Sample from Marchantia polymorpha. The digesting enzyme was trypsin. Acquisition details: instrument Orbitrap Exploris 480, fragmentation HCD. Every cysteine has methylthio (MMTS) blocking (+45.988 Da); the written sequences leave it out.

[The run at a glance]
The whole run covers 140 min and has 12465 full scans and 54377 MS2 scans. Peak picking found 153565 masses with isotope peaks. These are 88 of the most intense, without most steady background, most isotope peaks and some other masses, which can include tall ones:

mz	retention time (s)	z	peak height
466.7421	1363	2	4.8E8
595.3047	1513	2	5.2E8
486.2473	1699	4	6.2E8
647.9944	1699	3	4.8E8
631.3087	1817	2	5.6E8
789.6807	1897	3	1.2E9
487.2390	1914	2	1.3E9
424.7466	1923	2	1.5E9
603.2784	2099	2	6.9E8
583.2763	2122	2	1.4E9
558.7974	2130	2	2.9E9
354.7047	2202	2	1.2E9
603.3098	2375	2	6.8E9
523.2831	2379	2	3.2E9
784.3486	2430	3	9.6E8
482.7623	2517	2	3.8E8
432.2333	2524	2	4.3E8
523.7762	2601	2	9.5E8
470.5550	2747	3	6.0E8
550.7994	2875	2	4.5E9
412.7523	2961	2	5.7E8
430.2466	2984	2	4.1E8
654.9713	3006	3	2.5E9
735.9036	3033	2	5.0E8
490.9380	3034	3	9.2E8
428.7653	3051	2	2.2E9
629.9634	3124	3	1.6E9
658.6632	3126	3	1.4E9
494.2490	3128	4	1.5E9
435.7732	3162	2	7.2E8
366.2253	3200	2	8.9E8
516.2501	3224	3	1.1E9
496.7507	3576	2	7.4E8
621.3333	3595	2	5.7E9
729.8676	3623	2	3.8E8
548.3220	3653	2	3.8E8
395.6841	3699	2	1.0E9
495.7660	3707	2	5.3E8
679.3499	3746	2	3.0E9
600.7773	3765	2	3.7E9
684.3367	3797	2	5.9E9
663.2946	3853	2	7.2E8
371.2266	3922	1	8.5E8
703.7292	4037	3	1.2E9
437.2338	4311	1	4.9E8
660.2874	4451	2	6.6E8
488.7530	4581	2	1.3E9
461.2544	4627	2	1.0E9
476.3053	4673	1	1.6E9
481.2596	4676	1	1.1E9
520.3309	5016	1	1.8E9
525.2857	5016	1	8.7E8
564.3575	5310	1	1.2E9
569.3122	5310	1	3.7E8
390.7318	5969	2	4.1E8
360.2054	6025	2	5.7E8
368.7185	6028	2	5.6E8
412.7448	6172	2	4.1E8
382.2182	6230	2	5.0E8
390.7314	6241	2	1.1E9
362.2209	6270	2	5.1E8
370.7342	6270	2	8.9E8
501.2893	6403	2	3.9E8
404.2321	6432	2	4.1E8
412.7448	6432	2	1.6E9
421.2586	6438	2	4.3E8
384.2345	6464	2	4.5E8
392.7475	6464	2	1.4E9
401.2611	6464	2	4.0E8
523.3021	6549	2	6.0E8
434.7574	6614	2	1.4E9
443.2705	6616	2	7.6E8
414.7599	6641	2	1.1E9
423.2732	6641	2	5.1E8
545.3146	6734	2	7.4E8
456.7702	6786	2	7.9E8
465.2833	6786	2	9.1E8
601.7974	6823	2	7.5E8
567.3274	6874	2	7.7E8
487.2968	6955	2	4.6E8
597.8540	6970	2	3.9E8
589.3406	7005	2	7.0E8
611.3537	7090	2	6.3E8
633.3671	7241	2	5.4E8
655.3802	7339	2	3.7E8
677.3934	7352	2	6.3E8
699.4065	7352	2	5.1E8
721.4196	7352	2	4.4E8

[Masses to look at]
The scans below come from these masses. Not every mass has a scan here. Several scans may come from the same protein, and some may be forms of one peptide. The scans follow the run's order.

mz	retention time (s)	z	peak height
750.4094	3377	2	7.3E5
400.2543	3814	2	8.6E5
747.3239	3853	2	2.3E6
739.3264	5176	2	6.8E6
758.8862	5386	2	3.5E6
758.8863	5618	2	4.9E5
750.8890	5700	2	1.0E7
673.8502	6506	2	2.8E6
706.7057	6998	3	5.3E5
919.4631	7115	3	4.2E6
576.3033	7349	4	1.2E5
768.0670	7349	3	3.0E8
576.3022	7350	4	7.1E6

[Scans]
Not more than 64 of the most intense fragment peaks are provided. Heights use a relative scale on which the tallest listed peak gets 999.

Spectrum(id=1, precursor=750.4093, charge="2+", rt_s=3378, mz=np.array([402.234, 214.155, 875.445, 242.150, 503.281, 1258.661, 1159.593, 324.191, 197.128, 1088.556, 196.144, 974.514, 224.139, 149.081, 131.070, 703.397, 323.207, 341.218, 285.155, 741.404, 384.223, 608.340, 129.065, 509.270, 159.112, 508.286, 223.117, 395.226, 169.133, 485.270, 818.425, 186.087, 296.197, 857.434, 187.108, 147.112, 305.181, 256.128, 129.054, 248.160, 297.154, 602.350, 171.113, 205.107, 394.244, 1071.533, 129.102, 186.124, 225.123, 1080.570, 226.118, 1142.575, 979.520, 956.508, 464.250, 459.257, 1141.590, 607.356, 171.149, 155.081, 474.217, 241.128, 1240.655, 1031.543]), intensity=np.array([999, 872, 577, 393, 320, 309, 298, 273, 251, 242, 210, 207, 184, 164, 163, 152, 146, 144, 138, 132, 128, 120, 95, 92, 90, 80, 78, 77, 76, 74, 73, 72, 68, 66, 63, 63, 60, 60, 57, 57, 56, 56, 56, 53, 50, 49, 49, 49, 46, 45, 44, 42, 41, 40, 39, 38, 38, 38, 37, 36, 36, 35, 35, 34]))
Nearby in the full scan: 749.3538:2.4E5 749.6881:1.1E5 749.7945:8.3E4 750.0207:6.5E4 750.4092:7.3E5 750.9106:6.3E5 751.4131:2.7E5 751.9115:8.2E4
Peak annotations: 147.112 y_1+ +K | 248.160 y_2+ +T | 305.181 y_3+ +G | 402.234 y_4+ +P | 503.281 y_5+ +T | 602.350 y_6+ +V | 703.397 y_7+ +T | 818.425 y_8+ +D | 875.445 y_9+ +G | 974.514 y_10+ +V | 1088.556 y_11+ +N | 1159.593 y_12+ +A | 1258.661 y_13+ +V | 242.150 b_2+ +QI | 341.218 b_3+ +V | 129.102 y_1-H2O+ | 384.223 y_4-H2O+ | 485.270 y_5-H2O+ | 857.434 y_9-H2O+ | 956.508 y_10-H2O+ | 1071.533 y_11-NH3+ | 1141.590 y_12-H2O+ | 1142.575 y_12-NH3+ | 1240.655 y_13-H2O+ | 224.139 b_2-H2O+ | 225.123 b_2-NH3+ | 323.207 b_3-H2O+ | 324.191 b_3-NH3+ | 394.244 b_4-H2O+ | 395.226 b_4-NH3+ | 508.286 b_5-H2O+ | 509.270 b_5-NH3+ | 607.356 b_6-H2O+ | 608.340 b_6-NH3+ | 979.520 b_10-H2O+ | 1080.570 b_11-H2O+ | 214.155 a_2+ | 741.404 precursor-H2O++ | 155.081 internal PG | 171.113 internal VA | 186.087 internal AN | 256.128 internal TPG | 285.155 internal VAN
Suggested sequence: QIVANVGDTVTPGTK
Conf.: probable

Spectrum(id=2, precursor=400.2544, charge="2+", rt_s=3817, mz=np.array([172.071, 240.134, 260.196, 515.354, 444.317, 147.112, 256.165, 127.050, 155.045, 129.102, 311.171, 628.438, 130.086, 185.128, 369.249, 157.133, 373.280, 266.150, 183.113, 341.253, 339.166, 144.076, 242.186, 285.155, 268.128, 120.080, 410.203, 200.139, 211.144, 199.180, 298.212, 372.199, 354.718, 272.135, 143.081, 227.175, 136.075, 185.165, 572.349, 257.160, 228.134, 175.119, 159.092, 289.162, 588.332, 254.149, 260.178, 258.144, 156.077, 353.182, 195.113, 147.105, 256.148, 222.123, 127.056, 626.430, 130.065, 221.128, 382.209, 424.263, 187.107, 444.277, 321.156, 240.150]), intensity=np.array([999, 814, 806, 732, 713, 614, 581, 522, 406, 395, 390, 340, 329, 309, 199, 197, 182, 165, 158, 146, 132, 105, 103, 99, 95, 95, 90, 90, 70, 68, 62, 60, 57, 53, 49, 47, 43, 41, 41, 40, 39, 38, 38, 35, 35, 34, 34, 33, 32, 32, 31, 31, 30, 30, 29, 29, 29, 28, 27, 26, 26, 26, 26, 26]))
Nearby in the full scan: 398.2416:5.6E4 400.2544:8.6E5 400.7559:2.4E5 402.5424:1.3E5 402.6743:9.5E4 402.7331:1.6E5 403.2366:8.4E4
Peak annotations: 147.112 y_1+ +K | 260.196 y_2+ +L | 373.280 y_3+ +I | 444.317 y_4+ +A | 515.354 y_5+ +A | 628.438 y_6+ +L | 172.071 b_2+ +GN | 285.155 b_3+ +L | 129.102 y_1-H2O+ | 130.086 y_1-NH3+ | 242.186 y_2-H2O+ | 155.045 b_2-NH3+ | 268.128 b_3-NH3+ | 339.166 b_4-NH3+ | 410.203 b_5-NH3+ | 144.076 a_2+ | 257.160 a_3+ | 143.081 internal AA | 157.133 internal LA-CO | 185.128 internal LA | 199.180 internal IL-CO | 200.139 internal NL-CO | 227.175 internal IL | 228.134 internal NL | 256.165 internal LAA | 298.212 internal AIL | 369.249 internal LAAI
Suggested sequence: GNLAAILK
Conf.: confident

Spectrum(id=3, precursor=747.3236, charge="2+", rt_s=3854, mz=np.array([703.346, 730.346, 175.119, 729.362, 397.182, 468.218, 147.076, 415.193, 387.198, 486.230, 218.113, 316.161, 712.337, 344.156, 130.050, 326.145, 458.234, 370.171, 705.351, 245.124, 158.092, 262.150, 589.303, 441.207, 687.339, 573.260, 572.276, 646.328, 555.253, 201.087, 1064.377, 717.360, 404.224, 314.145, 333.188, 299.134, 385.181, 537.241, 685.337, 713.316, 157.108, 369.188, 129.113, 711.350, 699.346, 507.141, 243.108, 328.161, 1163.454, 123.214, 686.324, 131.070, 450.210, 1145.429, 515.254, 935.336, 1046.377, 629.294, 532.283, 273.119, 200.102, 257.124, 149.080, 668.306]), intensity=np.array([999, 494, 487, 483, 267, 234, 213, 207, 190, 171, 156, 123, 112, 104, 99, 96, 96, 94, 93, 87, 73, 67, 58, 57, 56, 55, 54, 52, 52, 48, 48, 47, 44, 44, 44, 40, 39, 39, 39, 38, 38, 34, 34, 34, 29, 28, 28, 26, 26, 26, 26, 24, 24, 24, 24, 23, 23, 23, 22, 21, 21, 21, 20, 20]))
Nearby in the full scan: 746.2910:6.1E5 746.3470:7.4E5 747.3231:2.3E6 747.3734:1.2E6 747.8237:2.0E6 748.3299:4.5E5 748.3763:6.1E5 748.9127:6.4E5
Peak annotations: 147.076 y_1+ +Q | 218.113 y_2+ +A | 200.102 b_2+ +QA | 257.124 b_3+ +G | 935.336 b_9+ | 1064.377 b_10+ +E | 1163.454 b_11+ +V | 130.050 y_1-NH3+ | 201.087 y_2-NH3+ | 1046.377 b_10-H2O+ | 1145.429 b_11-H2O+
Suggested sequence: QAGDSVDM[Oxidation]DEVIAQ
Conf.: probable

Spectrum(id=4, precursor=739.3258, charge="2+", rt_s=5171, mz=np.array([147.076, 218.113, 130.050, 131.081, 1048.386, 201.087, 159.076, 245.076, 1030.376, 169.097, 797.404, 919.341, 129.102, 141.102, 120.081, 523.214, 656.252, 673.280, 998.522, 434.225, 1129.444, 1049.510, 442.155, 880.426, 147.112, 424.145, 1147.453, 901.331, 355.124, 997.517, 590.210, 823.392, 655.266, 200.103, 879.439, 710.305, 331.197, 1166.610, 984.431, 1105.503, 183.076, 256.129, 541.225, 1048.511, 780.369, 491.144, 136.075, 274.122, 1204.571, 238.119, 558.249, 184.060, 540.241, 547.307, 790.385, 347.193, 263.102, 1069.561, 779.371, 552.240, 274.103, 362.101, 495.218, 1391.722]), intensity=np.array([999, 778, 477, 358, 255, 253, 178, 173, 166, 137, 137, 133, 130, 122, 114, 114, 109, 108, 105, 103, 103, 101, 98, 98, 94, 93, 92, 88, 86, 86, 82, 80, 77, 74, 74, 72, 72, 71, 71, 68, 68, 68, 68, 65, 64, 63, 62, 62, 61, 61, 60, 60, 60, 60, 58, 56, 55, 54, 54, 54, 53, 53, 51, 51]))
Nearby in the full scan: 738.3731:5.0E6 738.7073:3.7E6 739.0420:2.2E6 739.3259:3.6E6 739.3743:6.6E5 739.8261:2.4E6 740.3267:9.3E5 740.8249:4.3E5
Compared with scan 3, this peptide measures about 16.00 Da lighter. Shared peaks include scan 3's b_2+, y_1+ and y_2+. Shifted by that mass: scan 3's b_9+ to 919.341, b_10+ to 1048.386, b_11+ to 1147.453.
Peak annotations: 147.076 y_1+ +Q | 218.113 y_2+ +A | 331.197 y_3+ +I | 200.103 b_2+ +QA | 558.249 b_6+ | 673.280 b_7+ +D | 919.341 b_9+ +MD | 1048.386 b_10+ +E | 1147.453 b_11+ +V | 130.050 y_1-NH3+ | 201.087 y_2-NH3+ | 183.076 b_2-NH3+ | 355.124 b_4-NH3+ | 442.155 b_5-NH3+ | 540.241 b_6-H2O+ | 541.225 b_6-NH3+ | 655.266 b_7-H2O+ | 656.252 b_7-NH3+ | 901.331 b_9-H2O+ | 1030.376 b_10-H2O+ | 1129.444 b_11-H2O+ | 245.076 internal DE | 362.101 internal DMD | 491.144 internal DMDE
Suggested sequence: QAGDSVDMDEVIAQ
Conf.: confident

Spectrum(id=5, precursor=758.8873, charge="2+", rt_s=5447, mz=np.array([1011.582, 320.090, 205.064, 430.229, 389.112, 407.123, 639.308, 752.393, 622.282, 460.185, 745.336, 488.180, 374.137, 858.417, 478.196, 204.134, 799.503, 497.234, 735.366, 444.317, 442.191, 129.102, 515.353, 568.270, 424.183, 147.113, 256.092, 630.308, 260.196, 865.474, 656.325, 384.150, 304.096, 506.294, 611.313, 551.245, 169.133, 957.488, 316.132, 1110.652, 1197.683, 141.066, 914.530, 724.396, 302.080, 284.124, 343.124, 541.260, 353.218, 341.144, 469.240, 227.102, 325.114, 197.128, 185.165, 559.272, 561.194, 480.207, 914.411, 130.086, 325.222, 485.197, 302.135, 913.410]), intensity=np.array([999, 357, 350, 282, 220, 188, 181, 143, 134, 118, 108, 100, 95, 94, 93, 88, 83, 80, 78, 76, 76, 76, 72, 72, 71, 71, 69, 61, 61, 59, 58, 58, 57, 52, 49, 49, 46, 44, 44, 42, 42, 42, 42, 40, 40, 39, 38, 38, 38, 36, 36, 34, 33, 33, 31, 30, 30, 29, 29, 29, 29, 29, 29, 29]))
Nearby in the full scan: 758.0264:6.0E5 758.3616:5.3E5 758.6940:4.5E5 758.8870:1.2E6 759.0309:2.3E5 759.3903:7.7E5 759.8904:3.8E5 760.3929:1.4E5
Relative to scan 2, this peptide measures about 717.27 Da heavier. The peaks in common include scan 2's y_1+, y_2+, y_4+ and y_5+.
Peak annotations: 147.113 y_1+ +K | 260.196 y_2+ +L | 444.317 y_4+ +AI | 515.353 y_5+ +A | 799.503 y_8+ +GNL | 914.530 y_9+ +D | 1011.582 y_10+ +P | 506.294 y_10++ | 1110.652 y_11+ +V | 1197.683 y_12+ +S | 205.064 b_2+ +M[Oxidation]G | 320.090 b_3+ +D | 407.123 b_4+ +S | 129.102 y_1-H2O+ | 130.086 y_1-NH3+ | 141.066 b_2-CH4SO+ | 256.092 b_3-CH4SO+ | 302.080 b_3-H2O+ | 343.124 b_4-CH4SO+ | 389.112 b_4-H2O+ | 442.191 b_5-CH4SO+ | 488.180 b_5-H2O+ | 169.133 internal VP-CO | 197.128 internal VP | 284.124 internal DSV-H2O | 302.135 internal DSV | 384.150 internal PDGN | 497.234 internal PDGNL | 568.270 internal PDGNLA
Suggested sequence: M[Oxidation]GDSVPDGNLAAILK
Conf.: confident

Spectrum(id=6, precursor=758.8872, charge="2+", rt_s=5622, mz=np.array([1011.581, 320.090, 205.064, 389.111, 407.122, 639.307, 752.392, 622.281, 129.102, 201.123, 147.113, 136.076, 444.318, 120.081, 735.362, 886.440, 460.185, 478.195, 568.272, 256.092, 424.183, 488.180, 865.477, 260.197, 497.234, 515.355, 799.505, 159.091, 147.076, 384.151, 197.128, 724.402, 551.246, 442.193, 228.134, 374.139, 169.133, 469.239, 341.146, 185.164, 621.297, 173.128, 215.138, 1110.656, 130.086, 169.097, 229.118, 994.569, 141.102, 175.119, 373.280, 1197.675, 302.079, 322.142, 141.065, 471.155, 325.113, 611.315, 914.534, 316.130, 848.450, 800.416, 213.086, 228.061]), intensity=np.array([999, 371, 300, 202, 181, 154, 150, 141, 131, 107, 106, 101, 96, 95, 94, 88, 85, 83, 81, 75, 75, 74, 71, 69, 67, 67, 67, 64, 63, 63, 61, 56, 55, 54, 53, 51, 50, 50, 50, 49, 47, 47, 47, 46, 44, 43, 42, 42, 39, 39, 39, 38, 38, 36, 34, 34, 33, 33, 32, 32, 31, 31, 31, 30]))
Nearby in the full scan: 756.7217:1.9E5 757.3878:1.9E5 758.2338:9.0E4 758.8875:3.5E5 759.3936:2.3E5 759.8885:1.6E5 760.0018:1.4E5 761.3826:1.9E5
Same precursor as scan 5, but 3 min later. Shared peaks include that scan's y_2+, y_4+, y_5+, y_8+, y_9+, y_10+, y_11+ and y_12+.
Peak annotations: 147.113 y_1+ +K | 260.197 y_2+ +L | 373.280 y_3+ +I | 444.318 y_4+ +A | 515.355 y_5+ +A | 799.505 y_8+ +GNL | 914.534 y_9+ +D | 1011.581 y_10+ +P | 1110.656 y_11+ +V | 1197.675 y_12+ +S | 205.064 b_2+ +M[Oxidation]G | 320.090 b_3+ +D | 407.122 b_4+ +S | 129.102 y_1-H2O+ | 130.086 y_1-NH3+ | 141.065 b_2-CH4SO+ | 256.092 b_3-CH4SO+ | 302.079 b_3-H2O+ | 389.111 b_4-H2O+ | 442.193 b_5-CH4SO+ | 488.180 b_5-H2O+ | 169.133 internal VP-CO | 197.128 internal VP | 213.086 internal PD | 228.134 internal NL | 384.151 internal PDGN | 497.234 internal PDGNL | 568.272 internal PDGNLA
Suggested sequence: M[Oxidation]GDSVPDGNLAAILK
Conf.: confident

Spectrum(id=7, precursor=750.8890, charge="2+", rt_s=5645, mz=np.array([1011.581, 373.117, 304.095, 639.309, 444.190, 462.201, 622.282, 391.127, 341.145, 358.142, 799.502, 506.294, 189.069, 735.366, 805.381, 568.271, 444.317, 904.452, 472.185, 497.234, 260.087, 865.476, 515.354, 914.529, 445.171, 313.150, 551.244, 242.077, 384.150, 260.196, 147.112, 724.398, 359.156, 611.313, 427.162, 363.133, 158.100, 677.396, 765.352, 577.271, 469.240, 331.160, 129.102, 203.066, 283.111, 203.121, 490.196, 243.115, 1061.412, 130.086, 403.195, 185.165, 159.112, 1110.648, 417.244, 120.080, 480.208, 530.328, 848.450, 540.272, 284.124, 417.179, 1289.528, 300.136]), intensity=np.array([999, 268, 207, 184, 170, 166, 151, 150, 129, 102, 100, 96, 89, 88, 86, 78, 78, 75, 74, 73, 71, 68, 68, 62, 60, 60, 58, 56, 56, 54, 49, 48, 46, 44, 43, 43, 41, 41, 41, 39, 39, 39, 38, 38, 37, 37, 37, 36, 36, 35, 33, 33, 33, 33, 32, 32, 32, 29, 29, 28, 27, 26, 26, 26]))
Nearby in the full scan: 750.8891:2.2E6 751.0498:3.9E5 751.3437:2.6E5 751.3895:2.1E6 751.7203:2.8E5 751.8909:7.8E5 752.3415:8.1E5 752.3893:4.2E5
Relative to scan 6, the neutral mass is about 16.00 Da lighter. The peaks in common include scan 6's y_1+, y_2+, y_4+, y_5+, y_8+, y_9+, y_10+ and y_11+. Moved by the same mass: scan 6's b_2+ to 189.069, b_3+ to 304.095, b_4+ to 391.127.
Peak annotations: 147.112 y_1+ +K | 260.196 y_2+ +L | 444.317 y_4+ +AI | 515.354 y_5+ +A | 799.502 y_8+ +GNL | 914.529 y_9+ +D | 1011.581 y_10+ +P | 506.294 y_10++ | 1110.648 y_11+ +V | 189.069 b_2+ +MG | 304.095 b_3+ +D | 391.127 b_4+ +S | 490.196 b_5+ +V | 129.102 y_1-H2O+ | 130.086 y_1-NH3+ | 373.117 b_4-H2O+ | 472.185 b_5-H2O+ | 363.133 a_4+ | 462.201 a_5+ | 203.066 internal DS | 242.077 internal GDS-H2O | 260.087 internal GDS | 359.156 internal GDSV | 384.150 internal PDGN | 497.234 internal PDGNL | 568.271 internal PDGNLA
Suggested sequence: MGDSVPDGNLAAILK
Conf.: confident

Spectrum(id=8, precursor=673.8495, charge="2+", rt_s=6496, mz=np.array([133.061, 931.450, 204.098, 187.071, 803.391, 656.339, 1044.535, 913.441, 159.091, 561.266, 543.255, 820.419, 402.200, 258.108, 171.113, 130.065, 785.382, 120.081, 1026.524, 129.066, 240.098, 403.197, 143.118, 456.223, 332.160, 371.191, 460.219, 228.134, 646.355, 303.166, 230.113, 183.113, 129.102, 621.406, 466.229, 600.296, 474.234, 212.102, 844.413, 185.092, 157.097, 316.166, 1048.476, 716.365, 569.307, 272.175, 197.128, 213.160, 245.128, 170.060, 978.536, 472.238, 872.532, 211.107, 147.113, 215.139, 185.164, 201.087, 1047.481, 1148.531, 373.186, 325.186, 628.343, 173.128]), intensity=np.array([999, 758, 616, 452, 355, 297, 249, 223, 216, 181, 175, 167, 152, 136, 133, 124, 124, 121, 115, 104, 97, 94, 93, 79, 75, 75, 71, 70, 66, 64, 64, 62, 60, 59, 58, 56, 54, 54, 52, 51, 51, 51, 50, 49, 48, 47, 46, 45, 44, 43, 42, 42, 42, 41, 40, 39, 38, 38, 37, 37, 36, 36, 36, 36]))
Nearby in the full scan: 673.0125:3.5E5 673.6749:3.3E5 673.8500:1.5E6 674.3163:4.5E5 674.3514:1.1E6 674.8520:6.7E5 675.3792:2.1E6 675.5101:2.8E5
Peak annotations: 133.061 y_1+ +N | 204.098 y_2+ +A | 303.166 y_3+ +V | 185.092 b_2+ +SP | 332.160 b_3+ +F | 403.197 b_4+ +A | 460.219 b_5+ +G | 561.266 b_6+ +T | 803.391 b_8+ +IE | 931.450 b_9+ +Q | 1044.535 b_10+ +I | 187.071 y_2-NH3+ | 543.255 b_6-H2O+ | 656.339 b_7-H2O+ | 785.382 b_8-H2O+ | 913.441 b_9-H2O+ | 1026.524 b_10-H2O+ | 157.097 a_2+ | 129.066 internal AG | 143.118 internal VA-CO | 171.113 internal VA | 185.164 internal IV-CO | 197.128 internal TI-H2O | 212.102 internal AGT-H2O | 213.160 internal IV | 215.139 internal TI | 230.113 internal AGT | 240.098 internal EQ-H2O | 245.128 internal PF | 258.108 internal EQ | 316.166 internal PFA | 371.191 internal IEQ | 373.186 internal PFAG | 472.238 internal TIEQ | 474.234 internal PFAGT | 120.081 Imm-F
Suggested sequence: SPFAGTIEQIVAN
Conf.: confident

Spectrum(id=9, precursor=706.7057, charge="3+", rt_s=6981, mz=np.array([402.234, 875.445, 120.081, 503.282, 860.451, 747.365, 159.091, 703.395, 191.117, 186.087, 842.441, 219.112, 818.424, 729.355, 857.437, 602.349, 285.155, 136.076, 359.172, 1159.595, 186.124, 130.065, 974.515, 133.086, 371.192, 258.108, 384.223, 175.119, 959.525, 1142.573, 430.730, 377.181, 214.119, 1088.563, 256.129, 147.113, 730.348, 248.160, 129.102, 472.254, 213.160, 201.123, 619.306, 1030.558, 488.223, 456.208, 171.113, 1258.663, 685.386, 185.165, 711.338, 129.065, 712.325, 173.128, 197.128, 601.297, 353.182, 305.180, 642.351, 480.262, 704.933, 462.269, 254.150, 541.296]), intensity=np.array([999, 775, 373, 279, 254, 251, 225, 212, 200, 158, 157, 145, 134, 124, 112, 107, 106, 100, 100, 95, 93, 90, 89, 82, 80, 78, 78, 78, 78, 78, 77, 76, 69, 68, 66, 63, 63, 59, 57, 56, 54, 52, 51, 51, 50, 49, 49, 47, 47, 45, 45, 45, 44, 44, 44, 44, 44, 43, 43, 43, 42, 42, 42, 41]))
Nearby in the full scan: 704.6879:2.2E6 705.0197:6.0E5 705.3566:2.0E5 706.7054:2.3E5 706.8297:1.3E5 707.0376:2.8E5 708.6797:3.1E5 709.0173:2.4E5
Relative to scan 1, the neutral mass is about 618.29 Da heavier. Recurring here: that scan's y_6+, y_7+, y_8+, y_9+, y_10+, y_11+, y_12+ and y_13+. Shifted by that mass: scan 1's b_2+ to 860.451 (b_8+ here), b_3+ to 959.525 (b_9+ here).
Peak annotations: 147.113 y_1+ +K | 248.160 y_2+ +T | 305.180 y_3+ +G | 402.234 y_4+ +P | 503.282 y_5+ +T | 602.349 y_6+ +V | 703.395 y_7+ +T | 818.424 y_8+ +D | 875.445 y_9+ +G | 974.515 y_10+ +V | 1088.563 y_11+ +N | 1159.595 y_12+ +A | 1258.663 y_13+ +V | 219.112 b_2+ +FA | 377.181 b_4+ +GT | 619.306 b_6+ +IE | 747.365 b_7+ +Q | 860.451 b_8+ +I | 959.525 b_9+ +V | 1030.558 b_10+ +A | 129.102 y_1-H2O+ | 384.223 y_4-H2O+ | 685.386 y_7-H2O+ | 857.437 y_9-H2O+ | 1142.573 y_12-NH3+ | 359.172 b_4-H2O+ | 472.254 b_5-H2O+ | 601.297 b_6-H2O+ | 729.355 b_7-H2O+ | 842.441 b_8-H2O+ | 191.117 a_2+ | 129.065 internal AG | 171.113 internal VA | 173.128 internal TV-CO | 185.165 internal IV-CO | 186.087 internal AN | 186.124 internal NV-CO | 201.123 internal TV | 213.160 internal IV | 214.119 internal NV | 256.129 internal TPG | 258.108 internal EQ | 285.155 internal VAN | 353.182 internal IEQ-H2O | 371.192 internal IEQ | 120.081 Imm-F
Suggested sequence: FAGTIEQIVANVGDTVTPGTK
Conf.: confident

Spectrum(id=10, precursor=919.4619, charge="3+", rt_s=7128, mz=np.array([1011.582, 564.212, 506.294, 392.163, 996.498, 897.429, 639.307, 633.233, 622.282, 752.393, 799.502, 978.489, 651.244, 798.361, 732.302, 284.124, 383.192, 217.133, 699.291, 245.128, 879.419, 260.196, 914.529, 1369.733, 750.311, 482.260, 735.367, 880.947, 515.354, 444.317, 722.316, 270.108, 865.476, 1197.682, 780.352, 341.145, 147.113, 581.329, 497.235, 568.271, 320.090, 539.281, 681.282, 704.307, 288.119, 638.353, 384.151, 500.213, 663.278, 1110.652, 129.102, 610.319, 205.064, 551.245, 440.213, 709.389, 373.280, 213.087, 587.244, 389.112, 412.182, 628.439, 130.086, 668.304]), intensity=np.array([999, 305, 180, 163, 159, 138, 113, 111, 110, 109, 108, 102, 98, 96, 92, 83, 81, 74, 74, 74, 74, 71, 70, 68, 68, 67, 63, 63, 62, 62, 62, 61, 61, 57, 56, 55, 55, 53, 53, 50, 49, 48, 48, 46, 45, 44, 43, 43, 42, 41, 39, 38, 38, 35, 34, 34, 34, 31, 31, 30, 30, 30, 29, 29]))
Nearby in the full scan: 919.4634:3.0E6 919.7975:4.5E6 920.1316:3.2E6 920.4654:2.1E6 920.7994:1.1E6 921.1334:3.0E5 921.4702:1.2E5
Compared with scan 5, this peptide measures about 1239.60 Da heavier. Shared peaks include scan 5's y_4+, y_5+, y_8+, y_9+, y_10+, y_10++, y_11+ and y_12+.
Peak annotations: 147.113 y_1+ +K | 260.196 y_2+ +L | 373.280 y_3+ +I | 444.317 y_4+ +A | 515.354 y_5+ +A | 628.439 y_6+ +L | 799.502 y_8+ +GN | 914.529 y_9+ +D | 1011.582 y_10+ +P | 506.294 y_10++ | 1110.652 y_11+ +V | 1197.682 y_12+ +S | 1369.733 y_14+ +GD | 880.947 y_17++ +PFM[Oxidation] | 288.119 b_3+ +ASE | 699.291 b_8+ | 798.361 b_9+ +V | 897.429 b_10+ +V | 996.498 b_11+ +V | 129.102 y_1-H2O+ | 130.086 y_1-NH3+ | 270.108 b_3-H2O+ | 341.145 b_4-H2O+ | 681.282 b_8-H2O+ | 780.352 b_9-H2O+ | 879.419 b_10-H2O+ | 978.489 b_11-H2O+ | 205.064 internal M[Oxidation]G | 213.087 internal PD | 217.133 internal PF-CO | 245.128 internal PF | 284.124 internal PGE | 320.090 internal M[Oxidation]GD | 383.192 internal PGEV | 384.151 internal PDGN | 392.163 internal PFM[Oxidation] | 482.260 internal PGEVV | 497.235 internal PDGNL | 564.212 internal PFM[Oxidation]GD | 568.271 internal PDGNLA | 581.329 internal PGEVVV | 651.244 internal PFM[Oxidation]GDS
Suggested sequence: ASEAGPGEVVVPFM[Oxidation]GDSVPDGNLAAILK
Conf.: probable

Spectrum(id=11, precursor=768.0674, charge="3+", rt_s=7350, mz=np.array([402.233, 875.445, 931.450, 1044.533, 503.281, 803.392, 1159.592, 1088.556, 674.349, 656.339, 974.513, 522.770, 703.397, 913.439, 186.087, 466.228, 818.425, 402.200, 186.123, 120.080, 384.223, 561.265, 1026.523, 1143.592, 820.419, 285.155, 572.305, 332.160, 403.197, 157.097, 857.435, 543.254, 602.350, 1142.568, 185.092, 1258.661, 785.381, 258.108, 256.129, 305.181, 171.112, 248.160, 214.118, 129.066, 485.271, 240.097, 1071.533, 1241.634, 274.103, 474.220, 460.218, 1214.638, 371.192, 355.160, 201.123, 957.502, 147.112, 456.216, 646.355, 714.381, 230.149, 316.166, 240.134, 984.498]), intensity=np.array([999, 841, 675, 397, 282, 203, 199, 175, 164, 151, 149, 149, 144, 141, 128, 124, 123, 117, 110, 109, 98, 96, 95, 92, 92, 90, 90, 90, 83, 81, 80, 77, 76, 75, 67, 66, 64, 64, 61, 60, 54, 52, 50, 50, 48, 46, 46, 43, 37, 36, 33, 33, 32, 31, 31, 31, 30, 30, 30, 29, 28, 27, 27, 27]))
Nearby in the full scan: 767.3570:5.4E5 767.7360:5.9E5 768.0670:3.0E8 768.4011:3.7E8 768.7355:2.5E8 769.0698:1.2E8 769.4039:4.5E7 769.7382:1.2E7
Compared with scan 9, the neutral mass is about 184.09 Da heavier. The peaks in common include scan 9's y_6+, y_7+, y_8+, y_9+, y_10+, y_11+, y_12+ and y_13+. Shifted by that mass: scan 9's b_2+ to 403.197 (b_4+ here), b_4+ to 561.265 (b_6+ here), b_6+ to 803.392 (b_8+ here), b_7+ to 931.450 (b_9+ here), b_8+ to 1044.533 (b_10+ here).
Peak annotations: 147.112 y_1+ +K | 248.160 y_2+ +T | 305.181 y_3+ +G | 402.233 y_4+ +P | 503.281 y_5+ +T | 602.350 y_6+ +V | 703.397 y_7+ +T | 818.425 y_8+ +D | 875.445 y_9+ +G | 974.513 y_10+ +V | 1088.556 y_11+ +N | 1159.592 y_12+ +A | 1258.661 y_13+ +V | 185.092 b_2+ +SP | 332.160 b_3+ +F | 403.197 b_4+ +A | 460.218 b_5+ +G | 561.265 b_6+ +T | 674.349 b_7+ +I | 803.392 b_8+ +E | 931.450 b_9+ +Q | 1044.533 b_10+ +I | 1143.592 b_11+ +V | 1214.638 b_12+ +A | 230.149 y_2-H2O+ | 384.223 y_4-H2O+ | 485.271 y_5-H2O+ | 857.435 y_9-H2O+ | 1071.533 y_11-NH3+ | 1142.568 y_12-NH3+ | 1241.634 y_13-NH3+ | 543.254 b_6-H2O+ | 656.339 b_7-H2O+ | 785.381 b_8-H2O+ | 913.439 b_9-H2O+ | 1026.523 b_10-H2O+ | 157.097 a_2+ | 646.355 a_7+ | 129.066 internal AG | 171.112 internal VA | 186.087 internal AN | 186.123 internal NV-CO | 201.123 internal TV | 214.118 internal NV | 240.097 internal EQ-H2O | 256.129 internal TPG | 258.108 internal EQ | 274.103 internal GDT | 285.155 internal VAN | 316.166 internal PFA | 371.192 internal IEQ | 120.080 Imm-F
Suggested sequence: SPFAGTIEQIVANVGDTVTPGTK
Conf.: probable

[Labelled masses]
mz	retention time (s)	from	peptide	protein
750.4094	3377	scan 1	QIVANVGDTVTPGTK	dihydrolipoyllysine-residue succinyltransferase (A0A176VF59)
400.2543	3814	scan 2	GNLAAILK	dihydrolipoyllysine-residue succinyltransferase (A0A176VF59)
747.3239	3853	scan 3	QAGDSVDM[Oxidation]DEVIAQ	dihydrolipoyllysine-residue succinyltransferase (A0A176VF59)
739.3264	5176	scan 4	QAGDSVDMDEVIAQ	dihydrolipoyllysine-residue succinyltransferase (A0A176VF59)
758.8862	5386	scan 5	M[Oxidation]GDSVPDGNLAAILK	dihydrolipoyllysine-residue succinyltransferase (A0A176VF59)
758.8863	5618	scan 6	M[Oxidation]GDSVPDGNLAAILK	dihydrolipoyllysine-residue succinyltransferase (A0A176VF59)
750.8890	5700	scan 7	MGDSVPDGNLAAILK	dihydrolipoyllysine-residue succinyltransferase (A0A176VF59)
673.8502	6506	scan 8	SPFAGTIEQIVAN	dihydrolipoyllysine-residue succinyltransferase (A0A176VF59)
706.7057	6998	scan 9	FAGTIEQIVANVGDTVTPGTK	dihydrolipoyllysine-residue succinyltransferase (A0A176VF59)
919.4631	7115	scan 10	ASEAGPGEVVVPFM[Oxidation]GDSVPDGNLAAILK	dihydrolipoyllysine-residue succinyltransferase (A0A176VF59)
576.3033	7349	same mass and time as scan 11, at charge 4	SPFAGTIEQIVANVGDTVTPGTK	dihydrolipoyllysine-residue succinyltransferase (A0A176VF59)
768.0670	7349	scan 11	SPFAGTIEQIVANVGDTVTPGTK	dihydrolipoyllysine-residue succinyltransferase (A0A176VF59)
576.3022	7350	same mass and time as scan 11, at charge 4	SPFAGTIEQIVANVGDTVTPGTK	dihydrolipoyllysine-residue succinyltransferase (A0A176VF59)

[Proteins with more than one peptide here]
- Scans 1, 2, 3, 4, 5, 6, 7, 8, 9, 10 and 11: 8 peptides of dihydrolipoyllysine-residue succinyltransferase (AXG93_3426s1290, A0A176VF59). These scans cover residues 92-133 and 145-167 of its 468 residues.